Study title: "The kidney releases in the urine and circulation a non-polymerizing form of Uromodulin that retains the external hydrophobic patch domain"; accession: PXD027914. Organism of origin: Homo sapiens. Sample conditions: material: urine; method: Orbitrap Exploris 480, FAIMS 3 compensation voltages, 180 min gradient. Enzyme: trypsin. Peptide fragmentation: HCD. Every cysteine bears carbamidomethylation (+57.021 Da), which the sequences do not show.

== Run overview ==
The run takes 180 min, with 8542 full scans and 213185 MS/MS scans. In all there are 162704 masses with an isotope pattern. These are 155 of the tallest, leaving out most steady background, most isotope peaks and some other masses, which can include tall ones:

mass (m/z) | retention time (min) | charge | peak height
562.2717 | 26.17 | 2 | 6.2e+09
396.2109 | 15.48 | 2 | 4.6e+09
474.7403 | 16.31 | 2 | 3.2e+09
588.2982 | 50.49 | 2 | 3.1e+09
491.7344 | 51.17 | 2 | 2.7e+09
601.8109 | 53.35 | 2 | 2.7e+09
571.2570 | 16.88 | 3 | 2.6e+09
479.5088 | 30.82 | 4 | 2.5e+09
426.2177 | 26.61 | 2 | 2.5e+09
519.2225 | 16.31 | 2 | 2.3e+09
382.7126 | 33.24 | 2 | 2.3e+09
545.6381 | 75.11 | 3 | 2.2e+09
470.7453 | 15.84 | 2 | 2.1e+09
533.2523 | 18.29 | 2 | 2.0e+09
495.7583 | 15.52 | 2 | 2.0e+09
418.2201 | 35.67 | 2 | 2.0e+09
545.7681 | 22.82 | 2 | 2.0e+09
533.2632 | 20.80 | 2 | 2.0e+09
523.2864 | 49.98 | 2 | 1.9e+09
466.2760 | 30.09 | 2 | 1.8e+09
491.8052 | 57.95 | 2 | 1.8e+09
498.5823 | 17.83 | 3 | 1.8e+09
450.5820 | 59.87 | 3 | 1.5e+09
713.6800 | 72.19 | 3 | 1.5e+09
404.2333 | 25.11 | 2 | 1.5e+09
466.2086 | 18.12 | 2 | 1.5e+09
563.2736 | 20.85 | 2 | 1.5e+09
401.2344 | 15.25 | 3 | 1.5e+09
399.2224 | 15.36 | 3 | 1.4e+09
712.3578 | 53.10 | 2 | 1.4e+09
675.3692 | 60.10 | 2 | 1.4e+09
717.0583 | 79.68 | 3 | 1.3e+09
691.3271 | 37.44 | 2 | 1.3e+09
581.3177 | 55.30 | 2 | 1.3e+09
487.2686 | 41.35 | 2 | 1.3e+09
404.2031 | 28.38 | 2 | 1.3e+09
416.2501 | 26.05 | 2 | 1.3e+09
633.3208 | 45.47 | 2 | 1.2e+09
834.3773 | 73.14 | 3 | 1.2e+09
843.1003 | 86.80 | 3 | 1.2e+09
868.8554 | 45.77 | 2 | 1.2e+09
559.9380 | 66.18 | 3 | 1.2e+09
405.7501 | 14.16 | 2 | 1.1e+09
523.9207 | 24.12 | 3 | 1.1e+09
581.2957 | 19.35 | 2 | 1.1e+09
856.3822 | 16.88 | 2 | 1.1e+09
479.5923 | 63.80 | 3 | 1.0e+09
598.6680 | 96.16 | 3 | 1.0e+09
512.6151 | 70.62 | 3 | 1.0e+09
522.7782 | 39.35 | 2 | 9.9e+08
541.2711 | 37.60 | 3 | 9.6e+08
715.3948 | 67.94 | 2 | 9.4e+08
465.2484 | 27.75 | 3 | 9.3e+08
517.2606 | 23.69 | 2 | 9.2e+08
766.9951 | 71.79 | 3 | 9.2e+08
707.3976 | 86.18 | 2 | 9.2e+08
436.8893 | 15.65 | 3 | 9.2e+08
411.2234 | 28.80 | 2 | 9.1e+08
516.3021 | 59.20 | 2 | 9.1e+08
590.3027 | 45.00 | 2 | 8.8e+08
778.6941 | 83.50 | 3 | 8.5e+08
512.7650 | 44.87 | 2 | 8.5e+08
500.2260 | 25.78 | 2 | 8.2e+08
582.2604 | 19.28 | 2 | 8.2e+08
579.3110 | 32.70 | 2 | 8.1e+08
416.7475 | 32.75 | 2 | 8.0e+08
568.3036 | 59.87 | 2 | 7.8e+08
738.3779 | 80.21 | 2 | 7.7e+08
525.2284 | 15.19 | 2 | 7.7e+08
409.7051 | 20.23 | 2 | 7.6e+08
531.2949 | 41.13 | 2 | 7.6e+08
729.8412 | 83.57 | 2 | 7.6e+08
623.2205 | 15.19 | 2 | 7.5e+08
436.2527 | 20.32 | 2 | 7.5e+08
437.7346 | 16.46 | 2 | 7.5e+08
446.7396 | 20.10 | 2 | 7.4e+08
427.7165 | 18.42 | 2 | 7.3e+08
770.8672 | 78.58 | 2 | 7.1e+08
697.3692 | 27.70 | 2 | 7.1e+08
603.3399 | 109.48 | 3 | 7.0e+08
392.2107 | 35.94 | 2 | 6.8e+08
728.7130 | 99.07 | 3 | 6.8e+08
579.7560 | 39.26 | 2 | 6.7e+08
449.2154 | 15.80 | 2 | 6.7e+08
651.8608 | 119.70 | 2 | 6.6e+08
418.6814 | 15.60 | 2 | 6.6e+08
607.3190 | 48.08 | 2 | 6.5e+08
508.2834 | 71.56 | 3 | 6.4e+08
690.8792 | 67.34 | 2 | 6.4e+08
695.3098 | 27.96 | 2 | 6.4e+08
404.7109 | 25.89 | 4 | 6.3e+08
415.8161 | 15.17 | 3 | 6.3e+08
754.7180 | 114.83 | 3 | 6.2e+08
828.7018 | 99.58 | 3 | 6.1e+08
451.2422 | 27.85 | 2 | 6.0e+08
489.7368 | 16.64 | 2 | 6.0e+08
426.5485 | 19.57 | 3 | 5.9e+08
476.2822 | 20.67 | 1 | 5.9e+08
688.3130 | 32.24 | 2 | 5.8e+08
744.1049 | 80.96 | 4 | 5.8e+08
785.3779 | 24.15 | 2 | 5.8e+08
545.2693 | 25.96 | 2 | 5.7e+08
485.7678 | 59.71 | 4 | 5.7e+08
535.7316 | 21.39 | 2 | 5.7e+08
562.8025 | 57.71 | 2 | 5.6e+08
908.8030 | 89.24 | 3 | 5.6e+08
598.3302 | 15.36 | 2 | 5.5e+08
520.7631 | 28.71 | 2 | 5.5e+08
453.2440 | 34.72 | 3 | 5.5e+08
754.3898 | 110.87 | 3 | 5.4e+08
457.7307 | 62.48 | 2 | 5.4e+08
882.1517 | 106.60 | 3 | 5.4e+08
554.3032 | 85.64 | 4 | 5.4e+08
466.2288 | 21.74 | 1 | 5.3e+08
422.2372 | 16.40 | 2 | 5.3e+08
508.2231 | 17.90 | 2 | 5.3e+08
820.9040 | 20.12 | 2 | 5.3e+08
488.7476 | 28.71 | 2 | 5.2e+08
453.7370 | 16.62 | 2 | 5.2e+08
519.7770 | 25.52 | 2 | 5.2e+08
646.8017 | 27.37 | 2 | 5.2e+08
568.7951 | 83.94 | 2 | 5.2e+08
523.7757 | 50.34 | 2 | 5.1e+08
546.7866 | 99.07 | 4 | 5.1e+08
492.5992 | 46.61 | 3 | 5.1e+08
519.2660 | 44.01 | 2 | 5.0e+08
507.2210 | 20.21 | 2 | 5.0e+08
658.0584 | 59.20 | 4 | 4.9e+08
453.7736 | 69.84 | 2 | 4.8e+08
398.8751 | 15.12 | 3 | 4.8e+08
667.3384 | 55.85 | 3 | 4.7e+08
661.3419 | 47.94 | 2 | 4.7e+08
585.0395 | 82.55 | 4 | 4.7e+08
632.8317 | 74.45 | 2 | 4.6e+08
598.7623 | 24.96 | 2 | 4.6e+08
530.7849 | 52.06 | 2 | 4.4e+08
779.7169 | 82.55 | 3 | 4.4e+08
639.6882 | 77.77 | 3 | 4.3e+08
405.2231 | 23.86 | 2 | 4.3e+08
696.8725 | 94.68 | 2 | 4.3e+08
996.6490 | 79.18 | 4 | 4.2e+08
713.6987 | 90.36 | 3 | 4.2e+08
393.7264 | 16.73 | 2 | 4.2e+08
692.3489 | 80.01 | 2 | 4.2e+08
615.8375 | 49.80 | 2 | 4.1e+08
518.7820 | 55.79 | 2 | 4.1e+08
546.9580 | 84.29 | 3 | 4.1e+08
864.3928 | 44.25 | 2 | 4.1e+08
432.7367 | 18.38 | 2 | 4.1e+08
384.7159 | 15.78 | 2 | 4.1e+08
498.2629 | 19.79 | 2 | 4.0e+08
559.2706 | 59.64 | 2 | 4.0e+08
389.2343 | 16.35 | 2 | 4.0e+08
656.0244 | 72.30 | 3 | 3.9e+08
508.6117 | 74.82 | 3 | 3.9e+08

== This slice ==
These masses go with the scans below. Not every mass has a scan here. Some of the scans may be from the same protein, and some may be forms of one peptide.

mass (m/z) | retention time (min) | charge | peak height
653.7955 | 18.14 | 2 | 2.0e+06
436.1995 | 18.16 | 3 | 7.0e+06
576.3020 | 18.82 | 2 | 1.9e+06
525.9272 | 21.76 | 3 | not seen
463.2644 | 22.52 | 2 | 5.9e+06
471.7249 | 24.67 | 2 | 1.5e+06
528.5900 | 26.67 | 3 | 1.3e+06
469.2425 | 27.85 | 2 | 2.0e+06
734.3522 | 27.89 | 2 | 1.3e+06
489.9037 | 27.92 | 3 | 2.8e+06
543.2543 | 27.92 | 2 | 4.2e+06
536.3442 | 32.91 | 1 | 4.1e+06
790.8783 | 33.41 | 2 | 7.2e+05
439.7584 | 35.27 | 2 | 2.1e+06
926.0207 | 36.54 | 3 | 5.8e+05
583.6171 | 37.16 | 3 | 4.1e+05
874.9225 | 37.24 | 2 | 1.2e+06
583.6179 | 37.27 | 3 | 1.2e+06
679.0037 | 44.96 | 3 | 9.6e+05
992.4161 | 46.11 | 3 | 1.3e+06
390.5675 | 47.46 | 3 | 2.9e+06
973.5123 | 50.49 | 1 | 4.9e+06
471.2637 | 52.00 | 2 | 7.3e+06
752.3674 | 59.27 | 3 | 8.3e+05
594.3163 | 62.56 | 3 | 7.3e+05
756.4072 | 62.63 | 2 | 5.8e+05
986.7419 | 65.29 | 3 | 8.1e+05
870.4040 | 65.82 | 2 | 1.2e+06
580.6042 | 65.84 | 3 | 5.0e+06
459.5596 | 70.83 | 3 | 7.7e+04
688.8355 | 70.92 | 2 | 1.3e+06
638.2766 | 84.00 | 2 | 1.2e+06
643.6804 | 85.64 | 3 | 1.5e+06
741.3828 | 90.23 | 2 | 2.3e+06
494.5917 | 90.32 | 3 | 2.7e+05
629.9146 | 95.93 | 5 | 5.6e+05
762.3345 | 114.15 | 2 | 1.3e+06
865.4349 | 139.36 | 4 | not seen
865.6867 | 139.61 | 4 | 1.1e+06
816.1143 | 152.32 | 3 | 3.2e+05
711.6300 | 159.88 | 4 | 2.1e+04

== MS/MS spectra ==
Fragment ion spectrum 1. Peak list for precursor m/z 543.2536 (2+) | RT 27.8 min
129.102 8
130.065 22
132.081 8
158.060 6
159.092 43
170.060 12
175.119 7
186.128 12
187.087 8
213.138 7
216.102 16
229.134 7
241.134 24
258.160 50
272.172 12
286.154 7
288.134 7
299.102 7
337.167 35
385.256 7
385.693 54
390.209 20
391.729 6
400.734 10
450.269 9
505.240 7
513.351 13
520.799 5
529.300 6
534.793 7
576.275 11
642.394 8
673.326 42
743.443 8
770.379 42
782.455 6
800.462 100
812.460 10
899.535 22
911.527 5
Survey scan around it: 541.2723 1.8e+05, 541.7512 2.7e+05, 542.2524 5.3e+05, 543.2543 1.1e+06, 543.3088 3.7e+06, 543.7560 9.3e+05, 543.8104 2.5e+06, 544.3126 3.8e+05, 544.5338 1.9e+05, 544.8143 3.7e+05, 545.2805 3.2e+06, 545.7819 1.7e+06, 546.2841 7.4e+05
Assigned peaks: 175.119 is y1 +R; 390.209 is y4 +TGG; 505.240 is y5 +D; 576.275 is y6 +A; 673.326 is y7 +P; 337.167 is y7++; 770.379 is y8 +P; 385.693 is y8++; 288.134 is a2; 159.092 is W immonium
Putative IDs:
1. WEPPADTGGR (99%)

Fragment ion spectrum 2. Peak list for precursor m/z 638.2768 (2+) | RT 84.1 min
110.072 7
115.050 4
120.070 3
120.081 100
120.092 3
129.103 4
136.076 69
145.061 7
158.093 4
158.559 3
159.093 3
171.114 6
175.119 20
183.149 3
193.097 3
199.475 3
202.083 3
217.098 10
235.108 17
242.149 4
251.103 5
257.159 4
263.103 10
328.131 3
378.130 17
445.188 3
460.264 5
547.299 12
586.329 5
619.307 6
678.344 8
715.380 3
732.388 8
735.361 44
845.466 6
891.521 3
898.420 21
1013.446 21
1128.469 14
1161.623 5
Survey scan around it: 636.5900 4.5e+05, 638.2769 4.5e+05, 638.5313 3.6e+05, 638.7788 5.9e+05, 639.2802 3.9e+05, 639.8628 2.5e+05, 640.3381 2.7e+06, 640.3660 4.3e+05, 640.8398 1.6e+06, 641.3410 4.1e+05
Assigned peaks: 175.119 is y1 +R; 460.264 is y3 +WV; 547.299 is y4 +S; 678.344 is y5 +M; 735.361 is y6 +G; 898.420 is y7 +Y; 1013.446 is y8 +D; 1128.469 is y9 +D; 263.103 is b2 +FD; 378.130 is b3 +D; 158.093 is y1-NH3; 257.159 is y2-NH3; 235.108 is a2; 120.081 is F immonium; 136.076 is Y immonium; 159.093 is W immonium
Putative IDs:
1. FDDYGMSWVR (99%)

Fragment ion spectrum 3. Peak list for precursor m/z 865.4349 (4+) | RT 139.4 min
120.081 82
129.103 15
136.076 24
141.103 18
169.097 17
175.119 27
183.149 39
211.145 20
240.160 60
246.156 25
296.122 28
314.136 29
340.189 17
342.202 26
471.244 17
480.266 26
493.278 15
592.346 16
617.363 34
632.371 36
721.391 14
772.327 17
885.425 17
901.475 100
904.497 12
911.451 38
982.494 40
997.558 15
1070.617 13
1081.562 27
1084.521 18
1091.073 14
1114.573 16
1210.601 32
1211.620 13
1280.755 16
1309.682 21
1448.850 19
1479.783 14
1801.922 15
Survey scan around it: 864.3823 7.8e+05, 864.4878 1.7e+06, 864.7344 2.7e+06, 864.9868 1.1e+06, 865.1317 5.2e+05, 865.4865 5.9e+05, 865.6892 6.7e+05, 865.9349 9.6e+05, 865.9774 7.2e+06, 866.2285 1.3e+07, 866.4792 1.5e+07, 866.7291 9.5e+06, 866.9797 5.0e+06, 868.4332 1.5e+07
Assigned peaks: 175.119 is y1 +R; 246.156 is y2 +A; 480.266 is y4 +PH; 911.451 is y8; 982.494 is y9 +A; 1081.562 is y10 +V; 1210.601 is y11 +E; 1309.682 is y12 +V; 1479.783 is y14 +GL; 1801.922 is y18; 901.475 is y18++; 1114.573 is y22++; 772.327 is b7; 885.425 is b8 +L; 1084.521 is b10 +AQ; 141.103 is int(PA-CO); 169.097 is int(PA); 183.149 is int(LP-CO); 211.145 is int(LP); 296.122 is int(PDT-H2O); 314.136 is int(PDT); 342.202 is int(LVE); 493.278 is int(PGPAGL); 120.081 is F immonium
Putative IDs:
1. CPETLNGLAQFPDTLPGPAGLVEVAGTCLPHAR (90%)

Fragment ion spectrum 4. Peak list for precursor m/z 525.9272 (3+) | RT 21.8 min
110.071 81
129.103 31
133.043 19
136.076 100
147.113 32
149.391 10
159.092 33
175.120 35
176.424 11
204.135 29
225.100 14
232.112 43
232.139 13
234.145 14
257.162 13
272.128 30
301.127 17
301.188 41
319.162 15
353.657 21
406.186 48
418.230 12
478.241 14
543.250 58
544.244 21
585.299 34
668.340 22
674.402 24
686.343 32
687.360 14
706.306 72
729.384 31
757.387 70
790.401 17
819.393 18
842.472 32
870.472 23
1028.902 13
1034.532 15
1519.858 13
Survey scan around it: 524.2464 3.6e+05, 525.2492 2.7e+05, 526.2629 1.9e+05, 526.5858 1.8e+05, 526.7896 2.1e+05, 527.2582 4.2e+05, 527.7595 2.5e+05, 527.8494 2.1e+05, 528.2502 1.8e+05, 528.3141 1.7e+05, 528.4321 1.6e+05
Assigned peaks: 175.120 is y1 +R; 406.186 is y3 +CA; 543.250 is y4 +H; 272.128 is y4++; 706.306 is y5 +Y; 353.657 is y5++; 819.393 is y6 +L; 585.299 is b5; 686.343 is b6 +T; 757.387 is b7 +A; 870.472 is b8 +L; 668.340 is b6-H2O; 842.472 is a8; 301.127 is int(YH); 110.071 is H immonium; 133.043 is C(cam) immonium; 136.076 is Y immonium
Putative IDs:
1. LRAEDTALYHCAR (99%)

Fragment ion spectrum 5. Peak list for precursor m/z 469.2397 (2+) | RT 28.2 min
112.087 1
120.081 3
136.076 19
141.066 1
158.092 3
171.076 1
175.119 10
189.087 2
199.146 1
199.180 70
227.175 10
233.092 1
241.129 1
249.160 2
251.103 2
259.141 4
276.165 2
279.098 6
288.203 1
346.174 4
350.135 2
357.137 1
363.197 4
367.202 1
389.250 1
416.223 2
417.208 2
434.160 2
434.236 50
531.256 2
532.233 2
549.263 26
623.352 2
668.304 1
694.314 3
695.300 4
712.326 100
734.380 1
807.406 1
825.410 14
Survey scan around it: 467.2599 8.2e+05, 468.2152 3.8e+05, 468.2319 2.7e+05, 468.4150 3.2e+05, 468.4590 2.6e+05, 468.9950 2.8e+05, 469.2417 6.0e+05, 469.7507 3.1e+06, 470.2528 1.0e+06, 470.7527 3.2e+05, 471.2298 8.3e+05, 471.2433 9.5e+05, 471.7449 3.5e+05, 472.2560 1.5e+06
Assigned peaks: 175.119 is y1 +R; 288.203 is y2 +I; 389.250 is y3 +T; 623.352 is y5 +SF; 158.092 is y1-NH3; 734.380 is y6-NH3; 367.202 is y6-H2O++; 112.087 is R-NH3 immonium; 120.081 is F immonium
Putative IDs:
1. ADQSFTIR (75%)

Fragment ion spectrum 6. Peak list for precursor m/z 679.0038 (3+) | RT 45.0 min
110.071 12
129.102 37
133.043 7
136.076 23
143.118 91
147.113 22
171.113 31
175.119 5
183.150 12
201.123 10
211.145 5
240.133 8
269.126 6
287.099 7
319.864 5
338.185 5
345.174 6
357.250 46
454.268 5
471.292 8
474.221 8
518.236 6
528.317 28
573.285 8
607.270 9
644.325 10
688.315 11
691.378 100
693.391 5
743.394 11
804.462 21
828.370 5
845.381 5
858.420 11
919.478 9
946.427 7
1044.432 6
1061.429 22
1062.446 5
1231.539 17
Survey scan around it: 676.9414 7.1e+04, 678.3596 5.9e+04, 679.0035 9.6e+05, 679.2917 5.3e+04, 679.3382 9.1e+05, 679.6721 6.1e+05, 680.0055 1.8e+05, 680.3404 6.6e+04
Assigned peaks: 147.113 is y1 +K; 357.250 is y3 +PI; 471.292 is y4 +N; 528.317 is y5 +G; 691.378 is y6 +Y; 804.462 is y7 +I; 171.113 is b2 +AV; 644.325 is b6; 743.394 is b7 +V; 858.420 is b8 +D; 1231.539 is b12; 129.102 is y1-H2O; 454.268 is y4-NH3; 240.133 is b3-H2O; 607.270 is b12-H2O++; 143.118 is a2; 183.150 is int(PI-CO); 211.145 is int(PI); 269.126 is int(GNP); 287.099 is int(GND); 474.221 is int(SEKE); 136.076 is Y immonium
Putative IDs:
1. AVSEKEVDSGNDIYGNPIK (99%)

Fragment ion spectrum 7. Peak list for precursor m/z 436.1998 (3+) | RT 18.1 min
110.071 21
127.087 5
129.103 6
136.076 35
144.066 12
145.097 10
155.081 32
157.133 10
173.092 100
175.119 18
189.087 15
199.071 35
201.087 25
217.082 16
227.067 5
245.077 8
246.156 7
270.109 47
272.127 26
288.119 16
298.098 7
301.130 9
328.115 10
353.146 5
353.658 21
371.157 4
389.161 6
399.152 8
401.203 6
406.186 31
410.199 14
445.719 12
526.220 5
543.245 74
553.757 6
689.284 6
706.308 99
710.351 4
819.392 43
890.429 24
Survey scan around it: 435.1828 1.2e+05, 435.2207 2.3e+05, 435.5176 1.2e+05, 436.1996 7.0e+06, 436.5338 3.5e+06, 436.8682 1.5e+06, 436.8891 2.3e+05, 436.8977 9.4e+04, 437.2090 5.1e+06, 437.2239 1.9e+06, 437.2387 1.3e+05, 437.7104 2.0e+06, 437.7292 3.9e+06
Relative to scan 4, the neutral mass is about 269.18 Da lighter. Recurring here: scan 4's y1, y3, y4, y4++, y5, y5++ and y6.
Assigned peaks: 175.119 is y1 +R; 246.156 is y2 +A; 406.186 is y3 +C; 543.245 is y4 +H; 272.127 is y4++; 706.308 is y5 +Y; 353.658 is y5++; 819.392 is y6 +L; 410.199 is y6++; 890.429 is y7 +A; 445.719 is y7++; 553.757 is y9++ +DT; 201.087 is b2 +AE; 389.161 is y3-NH3; 526.220 is y4-NH3; 689.284 is y5-NH3; 399.152 is b4-H2O; 173.092 is a2; 288.119 is a3; 189.087 is int(DT-CO); 199.071 is int(DT-H2O); 217.082 is int(DT); 227.067 is int(ED-H2O); 245.077 is int(ED); 298.098 is int(HC); 301.130 is int(YH); 401.203 is int(DTAL); 110.071 is H immonium; 136.076 is Y immonium
Putative IDs:
1. AEDTALYHCAR (99%)

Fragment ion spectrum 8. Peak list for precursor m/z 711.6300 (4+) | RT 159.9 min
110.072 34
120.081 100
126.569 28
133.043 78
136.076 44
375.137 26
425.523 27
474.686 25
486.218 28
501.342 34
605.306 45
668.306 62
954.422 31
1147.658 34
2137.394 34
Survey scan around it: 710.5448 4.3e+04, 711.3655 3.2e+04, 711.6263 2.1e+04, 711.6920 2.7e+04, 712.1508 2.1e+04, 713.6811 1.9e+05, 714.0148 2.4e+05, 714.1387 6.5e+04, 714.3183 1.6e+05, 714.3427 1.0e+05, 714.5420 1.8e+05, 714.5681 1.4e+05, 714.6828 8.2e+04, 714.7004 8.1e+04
Assigned peaks: 501.342 is y4; 1147.658 is y10; 668.306 is b7; 486.218 is b10++ +MAT; 110.072 is H immonium; 120.081 is F immonium
Putative IDs:
1. HVGTEGSMATVGLSQQLFDSALLLLQK (60%)

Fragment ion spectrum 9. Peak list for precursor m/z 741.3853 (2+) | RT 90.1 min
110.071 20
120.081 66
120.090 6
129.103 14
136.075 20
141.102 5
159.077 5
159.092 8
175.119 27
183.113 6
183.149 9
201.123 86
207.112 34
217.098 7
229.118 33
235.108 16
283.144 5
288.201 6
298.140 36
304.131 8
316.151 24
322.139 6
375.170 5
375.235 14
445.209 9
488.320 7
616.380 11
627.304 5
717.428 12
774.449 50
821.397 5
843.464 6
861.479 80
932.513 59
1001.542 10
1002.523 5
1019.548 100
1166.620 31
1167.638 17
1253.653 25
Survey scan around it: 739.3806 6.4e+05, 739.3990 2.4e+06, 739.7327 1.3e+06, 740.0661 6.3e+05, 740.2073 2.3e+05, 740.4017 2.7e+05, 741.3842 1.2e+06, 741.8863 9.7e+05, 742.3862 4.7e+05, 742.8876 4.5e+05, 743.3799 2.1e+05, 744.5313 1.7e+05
Assigned peaks: 175.119 is y1 +R; 288.201 is y2 +L; 375.235 is y3 +S; 488.320 is y4 +L; 616.380 is y5 +Q; 717.428 is y6 +T; 774.449 is y7 +G; 861.479 is y8 +S; 932.513 is y9 +A; 1019.548 is y10 +S; 1166.620 is y11 +F; 1253.653 is y12 +S; 229.118 is b2 +N[Deamidated]L; 316.151 is b3 +S; 843.464 is y8-H2O; 1001.542 is y10-H2O; 1002.523 is y10-NH3; 298.140 is b3-H2O; 445.209 is b4-H2O; 201.123 is a2; 159.077 is int(SA); 207.112 is int(SF-CO); 217.098 is int(SF-H2O); 235.108 is int(SF); 304.131 is int(SFS-H2O); 322.139 is int(SFS); 120.081 is F immonium
Putative IDs:
1. N[Deamidated]LSFSASGTQLSLR (98%)

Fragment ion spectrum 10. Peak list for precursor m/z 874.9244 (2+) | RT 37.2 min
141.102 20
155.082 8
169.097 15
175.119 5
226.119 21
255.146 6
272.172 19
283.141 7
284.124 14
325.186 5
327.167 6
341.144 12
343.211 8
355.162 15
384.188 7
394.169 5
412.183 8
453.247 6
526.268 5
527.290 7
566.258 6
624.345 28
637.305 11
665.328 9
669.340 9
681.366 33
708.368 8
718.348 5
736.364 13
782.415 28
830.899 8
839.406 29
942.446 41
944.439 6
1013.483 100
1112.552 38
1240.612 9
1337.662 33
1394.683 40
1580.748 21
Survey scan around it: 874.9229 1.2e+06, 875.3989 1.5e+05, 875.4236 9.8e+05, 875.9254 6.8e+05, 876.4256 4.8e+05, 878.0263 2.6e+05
Assigned peaks: 175.119 is y1 +R; 272.172 is y2 +P; 343.211 is y3 +A; 527.290 is y5 +PS; 624.345 is y6 +P; 681.366 is y7 +G; 782.415 is y8 +T; 942.446 is y9 +C; 1013.483 is y10 +A; 1112.552 is y11 +V; 1240.612 is y12 +Q; 1337.662 is y13 +P; 669.340 is y13++; 1394.683 is y14 +G; 1580.748 is y16 +GE; 839.406 is y17++ +P; 169.097 is b2 +AP; 226.119 is b3 +G; 355.162 is b4 +E; 412.183 is b5 +G; 736.364 is b8 +PQV; 255.146 is y2-NH3; 394.169 is b5-H2O; 718.348 is b8-H2O; 141.102 is a2; 327.167 is a4; 384.188 is a5; 708.368 is a8; 155.082 is int(PG); 283.141 is int(GPQ); 284.124 is int(PGE); 325.186 is int(PQV); 341.144 is int(PGEG); 566.258 is int(PGEGPQ)
Putative IDs:
1. APGEGPQVACTGPPSAPR (99%)

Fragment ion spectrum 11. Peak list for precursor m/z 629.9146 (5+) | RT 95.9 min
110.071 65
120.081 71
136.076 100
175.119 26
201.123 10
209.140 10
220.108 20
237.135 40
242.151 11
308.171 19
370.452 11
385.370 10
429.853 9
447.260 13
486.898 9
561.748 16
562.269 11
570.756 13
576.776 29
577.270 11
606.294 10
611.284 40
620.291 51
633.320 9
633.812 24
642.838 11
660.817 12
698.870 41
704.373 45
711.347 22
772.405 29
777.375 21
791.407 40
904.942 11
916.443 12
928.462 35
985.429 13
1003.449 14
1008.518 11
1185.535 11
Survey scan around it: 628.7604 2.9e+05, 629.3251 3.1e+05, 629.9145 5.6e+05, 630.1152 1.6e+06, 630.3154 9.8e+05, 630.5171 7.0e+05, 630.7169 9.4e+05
Assigned peaks: 175.119 is y1 +R; 704.373 is y6; 791.407 is y7 +S; 928.462 is y8 +H; 698.870 is y12++; 772.405 is y13++ +F; 237.135 is b2 +VH; 308.171 is b3 +A; 576.776 is b12++; 620.291 is b13++ +S; 633.320 is y11-H2O++; 633.812 is y11-NH3++; 611.284 is b13-H2O++; 660.817 is b14-H2O++; 711.347 is b15-H2O++; 209.140 is a2; 201.123 is int(VT); 242.151 is int(LQ); 110.071 is H immonium; 120.081 is F immonium; 136.076 is Y immonium
Putative IDs:
1. VHAVDRDTGSGGSVTYFLQNLHSPFAVDR (90%)

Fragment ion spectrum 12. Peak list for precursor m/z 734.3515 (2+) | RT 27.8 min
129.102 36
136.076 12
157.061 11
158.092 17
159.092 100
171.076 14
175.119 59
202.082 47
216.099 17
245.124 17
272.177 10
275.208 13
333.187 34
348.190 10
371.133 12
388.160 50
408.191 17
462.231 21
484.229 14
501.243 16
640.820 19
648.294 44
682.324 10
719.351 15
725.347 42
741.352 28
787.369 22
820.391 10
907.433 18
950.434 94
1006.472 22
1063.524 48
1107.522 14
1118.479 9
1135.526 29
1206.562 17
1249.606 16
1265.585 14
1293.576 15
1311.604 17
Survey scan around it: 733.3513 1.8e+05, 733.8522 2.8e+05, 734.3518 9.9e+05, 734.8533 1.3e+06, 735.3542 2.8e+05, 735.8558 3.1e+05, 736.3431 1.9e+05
Assigned peaks: 175.119 is y1 +R; 333.187 is y3 +AS; 462.231 is y4 +E; 648.294 is y6 +GE; 484.229 is y8++ +YR; 202.082 is b2 +SN; 388.160 is b3 +W; 501.243 is b4 +I; 1006.472 is b8; 1135.526 is b9 +E; 1206.562 is b10 +A; 1293.576 is b11 +S; 158.092 is y1-NH3; 245.124 is y2-NH3; 787.369 is y7-NH3; 950.434 is y8-NH3; 1063.524 is y9-NH3; 1249.606 is y10-NH3; 682.324 is y11-NH3++; 371.133 is b3-NH3; 1118.479 is b9-NH3; 1107.522 is a9; 1265.585 is a11; 725.347 is p-H2O++; 136.076 is Y immonium; 159.092 is W immonium
Putative IDs:
1. SNWIYRGEEASR (99%)

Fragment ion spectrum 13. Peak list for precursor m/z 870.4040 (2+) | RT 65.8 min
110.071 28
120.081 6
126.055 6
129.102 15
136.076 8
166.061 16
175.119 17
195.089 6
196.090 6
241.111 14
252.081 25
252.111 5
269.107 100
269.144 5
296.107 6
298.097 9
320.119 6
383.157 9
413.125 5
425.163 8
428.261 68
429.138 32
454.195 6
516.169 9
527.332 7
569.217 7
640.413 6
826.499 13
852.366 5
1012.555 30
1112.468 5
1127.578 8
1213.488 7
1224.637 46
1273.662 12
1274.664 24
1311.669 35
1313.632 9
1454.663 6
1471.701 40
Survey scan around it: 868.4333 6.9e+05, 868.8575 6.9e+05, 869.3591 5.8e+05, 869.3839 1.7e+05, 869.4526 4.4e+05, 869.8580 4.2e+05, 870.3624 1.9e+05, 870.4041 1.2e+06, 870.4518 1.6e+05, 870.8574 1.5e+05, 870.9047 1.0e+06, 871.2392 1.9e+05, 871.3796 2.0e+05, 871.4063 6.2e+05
Assigned peaks: 175.119 is y1 +R; 428.261 is y4 +PVG; 527.332 is y5 +V; 640.413 is y6 +L; 826.499 is y7 +W; 1012.555 is y9 +GE; 1127.578 is y10 +D; 1224.637 is y11 +P; 1311.669 is y12 +S; 1471.701 is y13 +C; 269.107 is b2 +MH; 429.138 is b3 +C; 516.169 is b4 +S; 1213.488 is b10; 1454.663 is y13-NH3; 241.111 is a2; 298.097 is int(HC); 110.071 is H immonium
Putative IDs:
1. MHCSPDGEWLVPVGR (99%)

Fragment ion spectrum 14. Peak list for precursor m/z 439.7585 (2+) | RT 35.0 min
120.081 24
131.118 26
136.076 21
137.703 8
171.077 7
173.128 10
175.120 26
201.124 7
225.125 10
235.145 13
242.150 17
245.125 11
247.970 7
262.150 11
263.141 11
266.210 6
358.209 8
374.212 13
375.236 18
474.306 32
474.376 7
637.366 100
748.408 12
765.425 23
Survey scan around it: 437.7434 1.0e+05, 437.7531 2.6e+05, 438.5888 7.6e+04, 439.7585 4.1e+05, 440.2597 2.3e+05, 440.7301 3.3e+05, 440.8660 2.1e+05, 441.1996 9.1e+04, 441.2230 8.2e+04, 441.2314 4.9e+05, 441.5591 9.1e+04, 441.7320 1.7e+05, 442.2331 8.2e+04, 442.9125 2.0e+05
Assigned peaks: 175.120 is y1 +R; 262.150 is y2 +S; 375.236 is y3 +L; 474.306 is y4 +V; 637.366 is y5 +Y; 765.425 is y6 +Q; 242.150 is b2 +IQ; 245.125 is y2-NH3; 358.209 is y3-NH3; 748.408 is y6-NH3; 374.212 is y6-H2O++; 225.125 is b2-NH3; 173.128 is int(LS-CO); 201.124 is int(LS); 235.145 is int(YV-CO); 263.141 is int(YV); 136.076 is Y immonium
Putative IDs:
1. IQYVLSR (99%)

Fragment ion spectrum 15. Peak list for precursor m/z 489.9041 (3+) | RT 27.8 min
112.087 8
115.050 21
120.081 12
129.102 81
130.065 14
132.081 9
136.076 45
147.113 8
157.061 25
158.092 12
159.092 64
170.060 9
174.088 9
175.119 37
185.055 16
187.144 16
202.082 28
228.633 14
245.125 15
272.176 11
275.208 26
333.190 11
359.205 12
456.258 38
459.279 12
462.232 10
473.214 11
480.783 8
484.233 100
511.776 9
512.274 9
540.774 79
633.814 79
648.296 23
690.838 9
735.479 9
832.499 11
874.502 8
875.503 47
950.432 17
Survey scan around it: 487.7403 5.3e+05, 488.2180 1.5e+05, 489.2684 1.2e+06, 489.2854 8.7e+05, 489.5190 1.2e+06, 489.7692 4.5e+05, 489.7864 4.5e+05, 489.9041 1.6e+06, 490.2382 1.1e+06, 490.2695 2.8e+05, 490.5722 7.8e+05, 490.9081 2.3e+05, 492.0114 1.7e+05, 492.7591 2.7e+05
The same neutral mass as scan 12, at another charge and at about the same time. Recurring here: that scan's b2, y1, y3, y4, y6 and y8++.
Assigned peaks: 175.119 is y1 +R; 333.190 is y3 +AS; 462.232 is y4 +E; 648.296 is y6 +GE; 484.233 is y8++ +YR; 540.774 is y9++ +I; 633.814 is y10++ +W; 690.838 is y11++ +N; 202.082 is b2 +SN; 158.092 is y1-NH3; 245.125 is y2-NH3; 950.432 is y8-NH3; 185.055 is b2-NH3; 174.088 is a2; 112.087 is R-NH3 immonium; 136.076 is Y immonium; 159.092 is W immonium
Putative IDs:
1. SNWIYRGEEASR (99%)

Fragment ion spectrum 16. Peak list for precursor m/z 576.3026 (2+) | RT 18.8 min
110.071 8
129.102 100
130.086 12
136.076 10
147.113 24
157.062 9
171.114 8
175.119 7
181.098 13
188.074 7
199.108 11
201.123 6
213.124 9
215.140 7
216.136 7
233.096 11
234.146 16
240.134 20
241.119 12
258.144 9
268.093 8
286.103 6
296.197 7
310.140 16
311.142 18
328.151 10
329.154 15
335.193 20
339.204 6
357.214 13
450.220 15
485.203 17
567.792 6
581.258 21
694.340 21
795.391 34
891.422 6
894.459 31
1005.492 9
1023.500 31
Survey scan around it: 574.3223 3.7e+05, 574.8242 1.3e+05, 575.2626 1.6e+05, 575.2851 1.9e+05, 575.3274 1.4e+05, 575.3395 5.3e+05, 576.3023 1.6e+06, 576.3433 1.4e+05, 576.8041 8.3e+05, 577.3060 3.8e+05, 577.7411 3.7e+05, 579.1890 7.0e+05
Assigned peaks: 147.113 is y1 +K; 234.146 is y2 +S; 335.193 is y3 +T; 450.220 is y4 +D; 581.258 is y5 +M; 694.340 is y6 +L; 795.391 is y7 +T; 894.459 is y8 +V; 1023.500 is y9 +E; 258.144 is b2 +KE; 357.214 is b3 +V; 1005.492 is b9; 129.102 is y1-H2O; 130.086 is y1-NH3; 216.136 is y2-H2O; 240.134 is b2-H2O; 241.119 is b2-NH3; 339.204 is b3-H2O; 567.792 is p-NH3++; 201.123 is int(VT); 215.140 is int(TL)
Putative IDs:
1. KEVTLMDTSK (99%)

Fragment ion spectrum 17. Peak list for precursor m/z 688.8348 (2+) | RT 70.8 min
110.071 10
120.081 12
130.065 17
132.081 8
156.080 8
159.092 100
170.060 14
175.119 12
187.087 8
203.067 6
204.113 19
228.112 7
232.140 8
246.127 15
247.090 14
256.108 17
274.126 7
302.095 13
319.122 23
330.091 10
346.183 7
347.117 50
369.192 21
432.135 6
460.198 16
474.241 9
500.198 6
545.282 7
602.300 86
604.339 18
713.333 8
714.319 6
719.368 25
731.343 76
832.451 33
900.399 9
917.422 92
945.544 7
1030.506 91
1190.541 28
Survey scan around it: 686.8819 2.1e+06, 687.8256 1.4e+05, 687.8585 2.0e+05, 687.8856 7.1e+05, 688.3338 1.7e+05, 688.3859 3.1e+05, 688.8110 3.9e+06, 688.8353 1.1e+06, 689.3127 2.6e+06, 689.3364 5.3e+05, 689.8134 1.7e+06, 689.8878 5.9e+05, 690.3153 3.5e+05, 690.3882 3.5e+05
Assigned peaks: 175.119 is y1 +R; 232.140 is y2 +G; 604.339 is y6; 719.368 is y7 +N[Deamidated]; 832.451 is y8 +L; 945.544 is y9 +L; 203.067 is b2 +SD; 432.135 is b4 +DN
Putative IDs:
1. SDDNLLN[Deamidated]TSALGR (90%)

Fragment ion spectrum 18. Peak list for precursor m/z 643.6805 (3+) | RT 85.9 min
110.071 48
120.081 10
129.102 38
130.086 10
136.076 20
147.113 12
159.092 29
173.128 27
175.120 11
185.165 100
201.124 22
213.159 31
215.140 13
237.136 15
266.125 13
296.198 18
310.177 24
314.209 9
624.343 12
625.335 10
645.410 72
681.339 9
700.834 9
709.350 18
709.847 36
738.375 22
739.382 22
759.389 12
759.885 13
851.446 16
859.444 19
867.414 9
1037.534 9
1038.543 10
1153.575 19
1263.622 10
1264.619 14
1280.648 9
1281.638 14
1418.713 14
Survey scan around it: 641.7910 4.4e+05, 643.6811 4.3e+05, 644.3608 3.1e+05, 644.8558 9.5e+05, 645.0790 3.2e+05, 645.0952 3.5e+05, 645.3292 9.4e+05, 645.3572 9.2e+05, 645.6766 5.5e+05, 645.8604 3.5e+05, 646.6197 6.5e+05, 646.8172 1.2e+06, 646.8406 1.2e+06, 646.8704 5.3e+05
Assigned peaks: no assignments
Putative IDs: unidentified

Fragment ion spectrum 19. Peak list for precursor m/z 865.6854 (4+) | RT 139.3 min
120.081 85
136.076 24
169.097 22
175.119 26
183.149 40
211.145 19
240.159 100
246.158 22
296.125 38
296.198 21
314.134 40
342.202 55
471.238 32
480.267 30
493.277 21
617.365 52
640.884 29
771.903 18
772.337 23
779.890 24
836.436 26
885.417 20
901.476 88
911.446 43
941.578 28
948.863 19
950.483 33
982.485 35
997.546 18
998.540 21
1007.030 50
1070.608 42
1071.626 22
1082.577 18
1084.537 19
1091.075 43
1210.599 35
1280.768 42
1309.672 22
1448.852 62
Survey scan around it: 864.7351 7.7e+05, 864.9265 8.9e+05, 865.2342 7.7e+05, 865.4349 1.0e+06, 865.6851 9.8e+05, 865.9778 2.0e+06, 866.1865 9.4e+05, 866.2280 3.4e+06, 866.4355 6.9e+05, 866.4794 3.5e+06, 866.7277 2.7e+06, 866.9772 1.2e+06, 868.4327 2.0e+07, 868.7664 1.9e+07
Assigned peaks: 175.119 is y1 +R; 246.158 is y2 +A; 480.267 is y4 +PH; 911.446 is y8; 982.485 is y9 +A; 1210.599 is y11 +EV; 1309.672 is y12 +V; 901.476 is y18++; 772.337 is b7; 885.417 is b8 +L; 836.436 is y7-H2O; 296.125 is int(PDT-H2O); 314.134 is int(PDT); 342.202 is int(LVE); 493.277 is int(PGPAGL); 120.081 is F immonium
Putative IDs:
1. CPETLNGLAQFPDTLPGPAGLVEVAGTCLPHAR picked at isotope +1 (90%)

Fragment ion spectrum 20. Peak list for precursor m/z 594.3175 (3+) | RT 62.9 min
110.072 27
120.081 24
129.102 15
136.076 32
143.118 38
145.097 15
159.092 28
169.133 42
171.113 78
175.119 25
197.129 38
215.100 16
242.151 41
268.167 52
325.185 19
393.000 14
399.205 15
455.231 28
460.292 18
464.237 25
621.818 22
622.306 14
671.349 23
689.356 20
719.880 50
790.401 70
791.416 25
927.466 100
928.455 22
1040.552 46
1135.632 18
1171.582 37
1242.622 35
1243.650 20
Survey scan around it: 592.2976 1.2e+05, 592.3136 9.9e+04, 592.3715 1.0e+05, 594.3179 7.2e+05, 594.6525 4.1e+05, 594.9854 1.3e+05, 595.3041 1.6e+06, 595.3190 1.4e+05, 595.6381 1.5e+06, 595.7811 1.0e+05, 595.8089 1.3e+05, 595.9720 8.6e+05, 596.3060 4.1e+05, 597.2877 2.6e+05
Assigned peaks: 175.119 is y1 +R; 460.292 is y4 +ATL; 689.356 is y6 +NN[Deamidated]; 790.401 is y7 +T; 927.466 is y8 +H; 464.237 is y8++; 1040.552 is y9 +L; 1171.582 is y10 +M; 1242.622 is y11 +A; 621.818 is y11++; 671.349 is y12++ +V; 719.880 is y13++ +P; 171.113 is b2 +LG; 242.151 is b3 +A; 455.231 is y8-H2O++; 325.185 is b4-H2O; 143.118 is a2; 169.133 is int(PV-CO); 197.129 is int(PV); 268.167 is int(PVA); 399.205 is int(PVAM); 110.072 is H immonium
Putative IDs:
1. LGATPVAMLHTNN[Deamidated]ATLR (80%)
2. LGATPVAMLHTN[Deamidated]NATLR (20%)

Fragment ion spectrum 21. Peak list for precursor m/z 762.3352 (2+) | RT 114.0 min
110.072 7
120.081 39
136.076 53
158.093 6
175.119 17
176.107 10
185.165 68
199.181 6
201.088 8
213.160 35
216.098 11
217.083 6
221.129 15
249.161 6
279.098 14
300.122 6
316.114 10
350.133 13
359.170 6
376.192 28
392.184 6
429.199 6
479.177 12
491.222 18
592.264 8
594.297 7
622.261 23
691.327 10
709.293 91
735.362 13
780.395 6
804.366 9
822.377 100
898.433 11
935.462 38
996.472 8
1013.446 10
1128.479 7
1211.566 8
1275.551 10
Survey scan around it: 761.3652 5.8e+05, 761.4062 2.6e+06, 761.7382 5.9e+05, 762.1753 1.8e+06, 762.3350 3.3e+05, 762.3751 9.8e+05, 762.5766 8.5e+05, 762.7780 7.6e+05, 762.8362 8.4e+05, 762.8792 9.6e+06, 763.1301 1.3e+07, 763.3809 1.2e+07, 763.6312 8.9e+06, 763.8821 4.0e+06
Against scan 2, the neutral mass is about 248.12 Da heavier. The peaks in common include scan 2's y1, y6, y7, y8 and y9.
Assigned peaks: 175.119 is y1 +R; 735.362 is y6; 898.433 is y7 +Y; 1013.446 is y8 +D; 1128.479 is y9 +D; 1275.551 is y10 +F; 158.093 is y1-NH3; 221.129 is a2; 479.177 is int(TFDD); 120.081 is F immonium; 136.076 is Y immonium
Putative IDs:
1. FTFDDYGMSWVR (95%)

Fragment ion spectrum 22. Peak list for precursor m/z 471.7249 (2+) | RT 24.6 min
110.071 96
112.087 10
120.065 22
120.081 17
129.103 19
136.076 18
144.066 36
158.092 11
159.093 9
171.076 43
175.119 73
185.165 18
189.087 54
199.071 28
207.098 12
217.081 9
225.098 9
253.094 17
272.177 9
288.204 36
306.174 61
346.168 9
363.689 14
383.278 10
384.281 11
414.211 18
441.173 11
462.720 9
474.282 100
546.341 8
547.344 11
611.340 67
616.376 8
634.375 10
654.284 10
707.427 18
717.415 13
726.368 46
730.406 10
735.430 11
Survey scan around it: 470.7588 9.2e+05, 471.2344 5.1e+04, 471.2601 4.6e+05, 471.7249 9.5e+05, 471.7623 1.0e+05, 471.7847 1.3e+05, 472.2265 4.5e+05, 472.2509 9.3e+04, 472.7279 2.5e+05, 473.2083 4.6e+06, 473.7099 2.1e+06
Assigned peaks: 175.119 is y1 +R; 288.204 is y2 +L; 474.282 is y3 +W; 611.340 is y4 +H; 306.174 is y4++; 726.368 is y5 +D; 363.689 is y5++; 414.211 is y6++ +T; 217.081 is b2 +DT; 158.092 is y1-NH3; 199.071 is b2-H2O; 189.087 is a2; 462.720 is p-H2O++; 225.098 is int(DH-CO); 253.094 is int(DH); 110.071 is H immonium; 112.087 is R-NH3 immonium; 159.093 is W immonium
Putative IDs:
1. DTDHWLR (99%)

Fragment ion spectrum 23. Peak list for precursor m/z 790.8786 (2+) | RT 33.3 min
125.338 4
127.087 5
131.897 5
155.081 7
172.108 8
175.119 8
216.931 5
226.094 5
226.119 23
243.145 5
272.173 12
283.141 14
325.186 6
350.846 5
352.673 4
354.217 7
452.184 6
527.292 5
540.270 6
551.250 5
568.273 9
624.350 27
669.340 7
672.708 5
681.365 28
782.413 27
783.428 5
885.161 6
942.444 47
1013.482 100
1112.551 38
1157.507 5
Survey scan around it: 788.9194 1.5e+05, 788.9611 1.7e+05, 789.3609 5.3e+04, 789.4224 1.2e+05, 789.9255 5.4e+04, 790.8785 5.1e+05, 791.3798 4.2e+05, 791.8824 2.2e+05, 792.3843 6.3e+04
Compared with scan 10, this peptide measures about 168.09 Da lighter. Recurring here: scan 10's y5, y6, y7, y8, y9, y10, y11 and y13++. Shifted by that mass: scan 10's b8 to 568.273 (b6 here).
Assigned peaks: 175.119 is y1 +R; 272.173 is y2 +P; 527.292 is y5 +PSA; 624.350 is y6 +P; 681.365 is y7 +G; 782.413 is y8 +T; 942.444 is y9 +C; 1013.482 is y10 +A; 1112.551 is y11 +V; 669.340 is y13++ +PQ; 568.273 is b6; 452.184 is b5-NH3; 551.250 is b6-NH3; 127.087 is int(GP-CO); 155.081 is int(GP); 226.119 is int(PQ); 283.141 is int(GPQ); 325.186 is int(PQV)
Putative IDs:
1. GEGPQVACTGPPSAPR (99%)

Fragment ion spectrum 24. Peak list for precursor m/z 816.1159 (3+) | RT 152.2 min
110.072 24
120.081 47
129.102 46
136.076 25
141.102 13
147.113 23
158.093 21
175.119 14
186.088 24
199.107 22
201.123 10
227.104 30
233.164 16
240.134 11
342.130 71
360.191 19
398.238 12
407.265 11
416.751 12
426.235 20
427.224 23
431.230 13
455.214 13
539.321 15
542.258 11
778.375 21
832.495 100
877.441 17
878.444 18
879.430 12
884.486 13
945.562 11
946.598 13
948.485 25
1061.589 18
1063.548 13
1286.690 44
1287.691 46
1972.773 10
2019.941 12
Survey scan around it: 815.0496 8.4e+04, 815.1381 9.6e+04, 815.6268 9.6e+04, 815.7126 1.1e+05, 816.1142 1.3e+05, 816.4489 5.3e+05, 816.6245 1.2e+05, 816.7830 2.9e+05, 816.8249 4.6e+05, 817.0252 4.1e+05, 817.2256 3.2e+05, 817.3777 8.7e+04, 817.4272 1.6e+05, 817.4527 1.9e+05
Assigned peaks: 147.113 is y1 +K; 407.265 is y3 +IF; 832.495 is y8; 416.751 is y8++; 945.562 is y9 +I; 1286.690 is y12 +PED; 778.375 is b6; 877.441 is b7 +V; 948.485 is b8 +A; 129.102 is y1-H2O; 233.164 is a2; 342.130 is int(PED); 360.191 is int(PYV); 426.235 is int(PAGSI); 431.230 is int(PYVA); 455.214 is int(PEDI); 539.321 is int(PAGSII); 120.081 is F immonium; 136.076 is Y immonium; 878.444 is b7 isotope; 1287.691 is y12 isotope
Putative IDs:
1. FIQEPYVALVPEDIPAGSIIFK (90%)

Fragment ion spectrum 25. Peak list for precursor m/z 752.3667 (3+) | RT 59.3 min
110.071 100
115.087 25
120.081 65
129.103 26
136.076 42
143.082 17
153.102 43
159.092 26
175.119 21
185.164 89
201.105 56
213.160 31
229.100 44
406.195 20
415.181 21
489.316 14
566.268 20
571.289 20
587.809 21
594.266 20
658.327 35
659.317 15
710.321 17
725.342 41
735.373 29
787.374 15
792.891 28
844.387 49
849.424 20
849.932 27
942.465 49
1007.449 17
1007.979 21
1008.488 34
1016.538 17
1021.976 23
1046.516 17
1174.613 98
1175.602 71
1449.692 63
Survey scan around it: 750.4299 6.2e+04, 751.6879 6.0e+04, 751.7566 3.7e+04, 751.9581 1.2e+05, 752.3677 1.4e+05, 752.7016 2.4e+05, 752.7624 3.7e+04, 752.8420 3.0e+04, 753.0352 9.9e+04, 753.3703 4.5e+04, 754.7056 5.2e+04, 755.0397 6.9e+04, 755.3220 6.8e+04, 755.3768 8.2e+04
Assigned peaks: 175.119 is y1 +R; 571.289 is y5; 658.327 is y6 +S; 787.374 is y7 +E; 844.387 is y8 +G; 1007.449 is y9 +Y; 1449.692 is y13; 725.342 is y13++; 1021.976 is y18++; 213.160 is b2 +IV; 185.164 is a2; 110.071 is H immonium; 120.081 is F immonium; 136.076 is Y immonium
Putative IDs:
1. IVDLNNHPPTFYGESGPQNR (90%)

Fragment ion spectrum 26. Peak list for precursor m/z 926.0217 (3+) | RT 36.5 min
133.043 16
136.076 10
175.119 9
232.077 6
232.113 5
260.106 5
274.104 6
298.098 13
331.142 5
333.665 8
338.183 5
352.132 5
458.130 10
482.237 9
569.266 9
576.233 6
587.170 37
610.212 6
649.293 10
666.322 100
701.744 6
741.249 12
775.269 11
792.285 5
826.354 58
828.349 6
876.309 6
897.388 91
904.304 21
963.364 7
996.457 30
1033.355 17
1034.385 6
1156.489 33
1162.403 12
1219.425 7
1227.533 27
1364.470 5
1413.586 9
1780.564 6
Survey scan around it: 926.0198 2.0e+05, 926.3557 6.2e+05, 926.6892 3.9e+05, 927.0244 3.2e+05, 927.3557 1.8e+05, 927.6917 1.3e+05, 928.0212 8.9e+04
Assigned peaks: 175.119 is y1 +R; 338.183 is y2 +Y; 482.237 is y4 +GS; 569.266 is y5 +S; 666.322 is y6 +P; 333.665 is y6++; 826.354 is y7 +C; 897.388 is y8 +A; 996.457 is y9 +V; 1156.489 is y10 +C; 1227.533 is y11 +A; 1413.586 is y13 +GE; 298.098 is b2 +CH; 458.130 is b3 +C; 587.170 is b4 +E; 741.249 is b6 +PG; 904.304 is b7 +Y; 1033.355 is b8 +E; 1162.403 is b9 +E; 1219.425 is b10 +G; 610.212 is b10++; 775.269 is b14++; 649.293 is y6-NH3; 701.744 is b13-H2O++; 133.043 is a1; 876.309 is a7; 232.077 is int(AC); 232.113 is int(CV-CO); 260.106 is int(CV); 274.104 is int(SGE); 331.142 is int(ACV); 576.233 is int(PGYEE); 136.076 is Y immonium
Putative IDs:
1. CHCEPGYEEGGSGEACVACPSGSYR (99%)

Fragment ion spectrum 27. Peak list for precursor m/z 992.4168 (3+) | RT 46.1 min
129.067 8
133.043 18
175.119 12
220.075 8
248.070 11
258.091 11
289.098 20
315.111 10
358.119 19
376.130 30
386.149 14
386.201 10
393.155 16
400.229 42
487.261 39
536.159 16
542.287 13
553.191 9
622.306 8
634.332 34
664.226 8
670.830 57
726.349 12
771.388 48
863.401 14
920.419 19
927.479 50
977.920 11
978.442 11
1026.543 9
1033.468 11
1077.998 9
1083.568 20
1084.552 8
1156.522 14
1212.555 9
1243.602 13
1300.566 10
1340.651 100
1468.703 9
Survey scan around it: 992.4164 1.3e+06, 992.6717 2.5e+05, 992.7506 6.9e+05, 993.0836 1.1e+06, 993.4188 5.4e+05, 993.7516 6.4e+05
Assigned peaks: 175.119 is y1 +R; 400.229 is y4 +PGA; 487.261 is y5 +S; 634.332 is y6 +F; 771.388 is y7 +H; 386.201 is y7++; 927.479 is y9 +GV; 1026.543 is y10 +V; 1083.568 is y11 +G; 542.287 is y11++; 1243.602 is y12 +C; 622.306 is y12++; 1340.651 is y13 +P; 670.830 is y13++; 1468.703 is y14 +Q; 863.401 is y16++ +PC; 920.419 is y18++ +GG; 1156.522 is y23++; 1300.566 is y25++ +CQ; 248.070 is b2 +CS; 376.130 is b3 +Q; 536.159 is b4 +C; 664.226 is b5 +Q; 726.349 is y14-NH3++; 358.119 is b3-H2O; 133.043 is a1; 220.075 is a2; 129.067 is int(GA); 258.091 is int(PC); 289.098 is int(QC); 315.111 is int(GPC); 386.149 is int(PCQ)
Putative IDs:
1. CSQCQGTAQDGGPCQPCGVGVHFSPGAR (99%)

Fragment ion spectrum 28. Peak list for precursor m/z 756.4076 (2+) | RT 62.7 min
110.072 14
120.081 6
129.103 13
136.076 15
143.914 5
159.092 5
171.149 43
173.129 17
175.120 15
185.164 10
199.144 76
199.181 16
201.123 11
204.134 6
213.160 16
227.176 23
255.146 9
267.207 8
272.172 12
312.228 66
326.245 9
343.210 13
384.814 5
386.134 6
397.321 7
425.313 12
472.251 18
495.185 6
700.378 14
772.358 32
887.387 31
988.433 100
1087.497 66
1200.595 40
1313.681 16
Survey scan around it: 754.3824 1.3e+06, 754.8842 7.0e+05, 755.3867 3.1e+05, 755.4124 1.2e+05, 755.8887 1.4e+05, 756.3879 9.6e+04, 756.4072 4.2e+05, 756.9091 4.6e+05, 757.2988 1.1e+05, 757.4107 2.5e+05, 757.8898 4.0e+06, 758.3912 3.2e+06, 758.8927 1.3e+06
Assigned peaks: 175.120 is y1 +R; 272.172 is y2 +P; 343.210 is y3 +A; 472.251 is y4 +E; 772.358 is y7 +AND; 887.387 is y8 +D; 988.433 is y9 +T; 1087.497 is y10 +V; 1200.595 is y11 +L; 1313.681 is y12 +I; 199.144 is b2 +VV; 312.228 is b3 +I; 425.313 is b4 +L; 255.146 is y2-NH3; 171.149 is a2; 397.321 is a4; 173.129 is int(VT-CO); 185.164 is int(VI-CO); 199.181 is int(IL-CO); 201.123 is int(VT); 213.160 is int(VI); 227.176 is int(IL); 326.245 is int(VIL)
Putative IDs:
1. VVILVTDANDEAPR (99%)

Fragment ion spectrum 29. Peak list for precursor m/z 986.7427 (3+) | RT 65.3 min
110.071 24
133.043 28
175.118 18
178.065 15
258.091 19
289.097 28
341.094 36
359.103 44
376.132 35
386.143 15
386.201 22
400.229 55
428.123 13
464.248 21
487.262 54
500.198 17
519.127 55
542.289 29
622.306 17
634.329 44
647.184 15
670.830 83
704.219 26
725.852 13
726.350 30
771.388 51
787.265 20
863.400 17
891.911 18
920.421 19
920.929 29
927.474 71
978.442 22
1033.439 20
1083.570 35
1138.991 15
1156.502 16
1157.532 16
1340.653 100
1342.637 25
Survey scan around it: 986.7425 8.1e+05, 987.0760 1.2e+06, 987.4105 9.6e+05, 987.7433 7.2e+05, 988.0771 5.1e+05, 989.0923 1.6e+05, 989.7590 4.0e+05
Against scan 27, this peptide measures about 17.02 Da lighter. Recurring here: that scan's y11, y11++, y12++, y13, y13++, y16++, y18++ and y23++. Moved by the same mass: that scan's b3 to 359.103, b4 to 519.127.
Assigned peaks: 175.118 is y1 +R; 400.229 is y4 +PGA; 487.262 is y5 +S; 634.329 is y6 +F; 771.388 is y7 +H; 386.201 is y7++; 927.474 is y9 +GV; 464.248 is y9++; 1083.570 is y11 +GV; 542.289 is y11++; 622.306 is y12++ +C; 1340.653 is y13 +P; 670.830 is y13++; 863.400 is y16++ +PCQ; 891.911 is y17++ +G; 920.421 is y18++ +G; 1156.502 is y23++; 359.103 is b3 +CSQ[Ammonia-loss]; 519.127 is b4 +C; 647.184 is b5 +Q; 704.219 is b6 +G; 725.852 is y14-H2O++; 726.350 is y14-NH3++; 1033.439 is y20-NH3++; 341.094 is b3-H2O; 133.043 is a1; 258.091 is int(PC); 289.097 is int(CQ); 110.071 is H immonium; 920.929 is y18++ isotope
Putative IDs:
1. CSQ[Ammonia-loss]CQGTAQDGGPCQPCGVGVHFSPGAR (70%)

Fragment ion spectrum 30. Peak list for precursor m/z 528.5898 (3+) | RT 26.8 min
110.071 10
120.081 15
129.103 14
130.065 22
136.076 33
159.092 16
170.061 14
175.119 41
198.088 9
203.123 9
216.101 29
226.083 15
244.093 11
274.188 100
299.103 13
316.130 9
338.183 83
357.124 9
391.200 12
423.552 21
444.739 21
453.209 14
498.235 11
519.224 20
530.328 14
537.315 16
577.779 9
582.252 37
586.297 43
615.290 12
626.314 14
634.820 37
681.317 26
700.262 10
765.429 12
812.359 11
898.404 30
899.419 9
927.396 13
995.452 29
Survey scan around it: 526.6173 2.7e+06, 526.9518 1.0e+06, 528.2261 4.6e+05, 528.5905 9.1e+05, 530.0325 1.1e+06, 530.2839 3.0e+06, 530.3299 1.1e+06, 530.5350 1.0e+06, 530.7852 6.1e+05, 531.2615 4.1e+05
Compared with scan 1, this peptide measures about 498.25 Da heavier. Shared peaks include that scan's y1. Shifted by that mass, divided by the ion's charge: scan 1's y7++ to 586.297 (y11++ here), y8++ to 634.820 (y12++ here).
Assigned peaks: 175.119 is y1 +R; 274.188 is y2 +V; 444.739 is y8++; 586.297 is y11++ +PAD; 391.200 is y11+++; 634.820 is y12++ +P; 423.552 is y12+++; 316.130 is b2 +WE; 577.779 is y11-NH3++; 626.314 is y12-NH3++; 159.092 is W immonium
Putative IDs:
1. WEPPADTGGRQDVR (90%)

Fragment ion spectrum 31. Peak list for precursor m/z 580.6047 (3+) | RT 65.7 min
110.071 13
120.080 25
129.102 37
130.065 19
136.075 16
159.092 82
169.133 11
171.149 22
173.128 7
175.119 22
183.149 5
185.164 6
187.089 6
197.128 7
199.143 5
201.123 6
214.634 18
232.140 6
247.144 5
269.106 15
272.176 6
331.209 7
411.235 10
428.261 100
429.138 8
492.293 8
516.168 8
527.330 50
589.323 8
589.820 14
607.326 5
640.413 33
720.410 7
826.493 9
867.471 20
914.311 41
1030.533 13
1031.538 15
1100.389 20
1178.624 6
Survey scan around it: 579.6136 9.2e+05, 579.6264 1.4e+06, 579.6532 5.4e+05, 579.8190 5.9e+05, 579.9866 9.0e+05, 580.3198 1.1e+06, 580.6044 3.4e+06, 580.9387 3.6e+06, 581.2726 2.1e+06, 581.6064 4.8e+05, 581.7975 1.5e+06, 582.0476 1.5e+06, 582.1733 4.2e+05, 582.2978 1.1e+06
Same neutral mass as scan 13, at another charge and at about the same time. The peaks in common include that scan's b2, b3, b4, y1, y4, y5, y6 and y7.
Assigned peaks: 175.119 is y1 +R; 232.140 is y2 +G; 331.209 is y3 +V; 428.261 is y4 +P; 214.634 is y4++; 527.330 is y5 +V; 640.413 is y6 +L; 826.493 is y7 +W; 269.106 is b2 +MH; 429.138 is b3 +C; 516.168 is b4 +S; 914.311 is b8; 1100.389 is b9 +W; 411.235 is y4-NH3; 169.133 is int(VP-CO); 197.128 is int(VP); 110.071 is H immonium; 159.092 is W immonium
Putative IDs:
1. MHCSPDGEWLVPVGR (99%)

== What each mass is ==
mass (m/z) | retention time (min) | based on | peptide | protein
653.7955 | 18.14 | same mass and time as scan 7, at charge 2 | AEDTALYHCAR | IGHV3-20
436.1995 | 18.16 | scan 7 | AEDTALYHCAR | IGHV3-20
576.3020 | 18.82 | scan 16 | KEVTLMDTSK | EPHA1
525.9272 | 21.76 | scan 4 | LRAEDTALYHCAR | IGHV3-20
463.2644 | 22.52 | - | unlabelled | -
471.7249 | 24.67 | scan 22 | DTDHWLR | EPHA1
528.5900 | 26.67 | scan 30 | WEPPADTGGRQDVR | EPHA1
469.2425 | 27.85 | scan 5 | ADQSFTIR (uncertain) | EPHA1, if the peptide is right
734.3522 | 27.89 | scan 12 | SNWIYRGEEASR | EPHA1
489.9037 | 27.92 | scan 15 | SNWIYRGEEASR | EPHA1
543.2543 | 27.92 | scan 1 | WEPPADTGGR | EPHA1
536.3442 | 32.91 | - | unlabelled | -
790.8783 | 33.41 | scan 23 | GEGPQVACTGPPSAPR | EPHA1
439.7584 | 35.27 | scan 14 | IQYVLSR | CSN3 of Bos taurus, a contaminant
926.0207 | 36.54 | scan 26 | CHCEPGYEEGGSGEACVACPSGSYR | EPHA1
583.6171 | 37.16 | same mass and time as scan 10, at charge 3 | APGEGPQVACTGPPSAPR | EPHA1
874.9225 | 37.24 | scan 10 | APGEGPQVACTGPPSAPR | EPHA1
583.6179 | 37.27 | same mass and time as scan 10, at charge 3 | APGEGPQVACTGPPSAPR | EPHA1
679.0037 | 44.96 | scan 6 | AVSEKEVDSGNDIYGNPIK | TIMP2
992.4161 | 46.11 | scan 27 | CSQCQGTAQDGGPCQPCGVGVHFSPGAR | EPHA1
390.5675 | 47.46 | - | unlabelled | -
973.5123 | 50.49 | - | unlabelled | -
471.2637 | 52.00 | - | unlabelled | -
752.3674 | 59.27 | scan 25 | IVDLNNHPPTFYGESGPQNR | CDHR1
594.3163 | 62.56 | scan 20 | LGATPVAMLHTNN[Deamidated]ATLR (site uncertain) | BPIFB2
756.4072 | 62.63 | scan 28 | VVILVTDANDEAPR | CDHR1
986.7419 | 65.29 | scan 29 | CSQ[Ammonia-loss]CQGTAQDGGPCQPCGVGVHFSPGAR (uncertain) | EPHA1, if the peptide is right
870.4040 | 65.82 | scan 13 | MHCSPDGEWLVPVGR | EPHA1
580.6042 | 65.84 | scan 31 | MHCSPDGEWLVPVGR | EPHA1
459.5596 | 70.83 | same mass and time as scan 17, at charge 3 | SDDNLLN[Deamidated]TSALGR | BPIFB2
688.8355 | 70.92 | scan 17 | SDDNLLN[Deamidated]TSALGR | BPIFB2
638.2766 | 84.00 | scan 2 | FDDYGMSWVR | IGHV3-20
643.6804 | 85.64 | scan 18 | unlabelled | -
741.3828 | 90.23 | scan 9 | N[Deamidated]LSFSASGTQLSLR | EPHA1
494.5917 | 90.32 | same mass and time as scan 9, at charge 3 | N[Deamidated]LSFSASGTQLSLR | EPHA1
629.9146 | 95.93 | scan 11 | VHAVDRDTGSGGSVTYFLQNLHSPFAVDR | CDHR1
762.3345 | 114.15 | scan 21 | FTFDDYGMSWVR | IGHV3-20
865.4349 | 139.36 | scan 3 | CPETLNGLAQFPDTLPGPAGLVEVAGTCLPHAR | EPHA1
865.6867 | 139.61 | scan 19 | CPETLNGLAQFPDTLPGPAGLVEVAGTCLPHAR picked at isotope +1 | EPHA1
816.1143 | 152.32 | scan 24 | FIQEPYVALVPEDIPAGSIIFK | CDHR1
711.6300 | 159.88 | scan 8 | HVGTEGSMATVGLSQQLFDSALLLLQK (uncertain) | BPIFB2, if the peptide is right

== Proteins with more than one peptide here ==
- Scans 1, 3, 9, 10, 12, 13, 15, 16, 19, 22, 23, 26, 27, 30 and 31: 12 peptides of Ephrin type-A receptor 1 (EPHA1, P21709). These scans cover residues 26-35, 76-94, 204-236, 247-286, 320-365 and 370-397 of its 976 residues. Scans 5 and 29 may belong here too.
- Scans 2, 4, 7 and 21: 4 peptides of Immunoglobulin heavy variable 3-20 (IGHV3-20, A0A0C4DH32). These scans cover residues 46-57 and 105-117 of its 117 residues.
- Scans 11, 24, 25 and 28: 4 peptides of Cadherin-related family member 1 (CDHR1, Q96JP9). These scans cover residues 121-185 and 343-362 of its 859 residues.
- Scans 17 and 20: 2 peptides of BPI fold-containing family B member 2 (BPIFB2, Q8N4F0). These scans cover residues 287-299 and 320-336 of its 458 residues. Scan 8 may belong here too.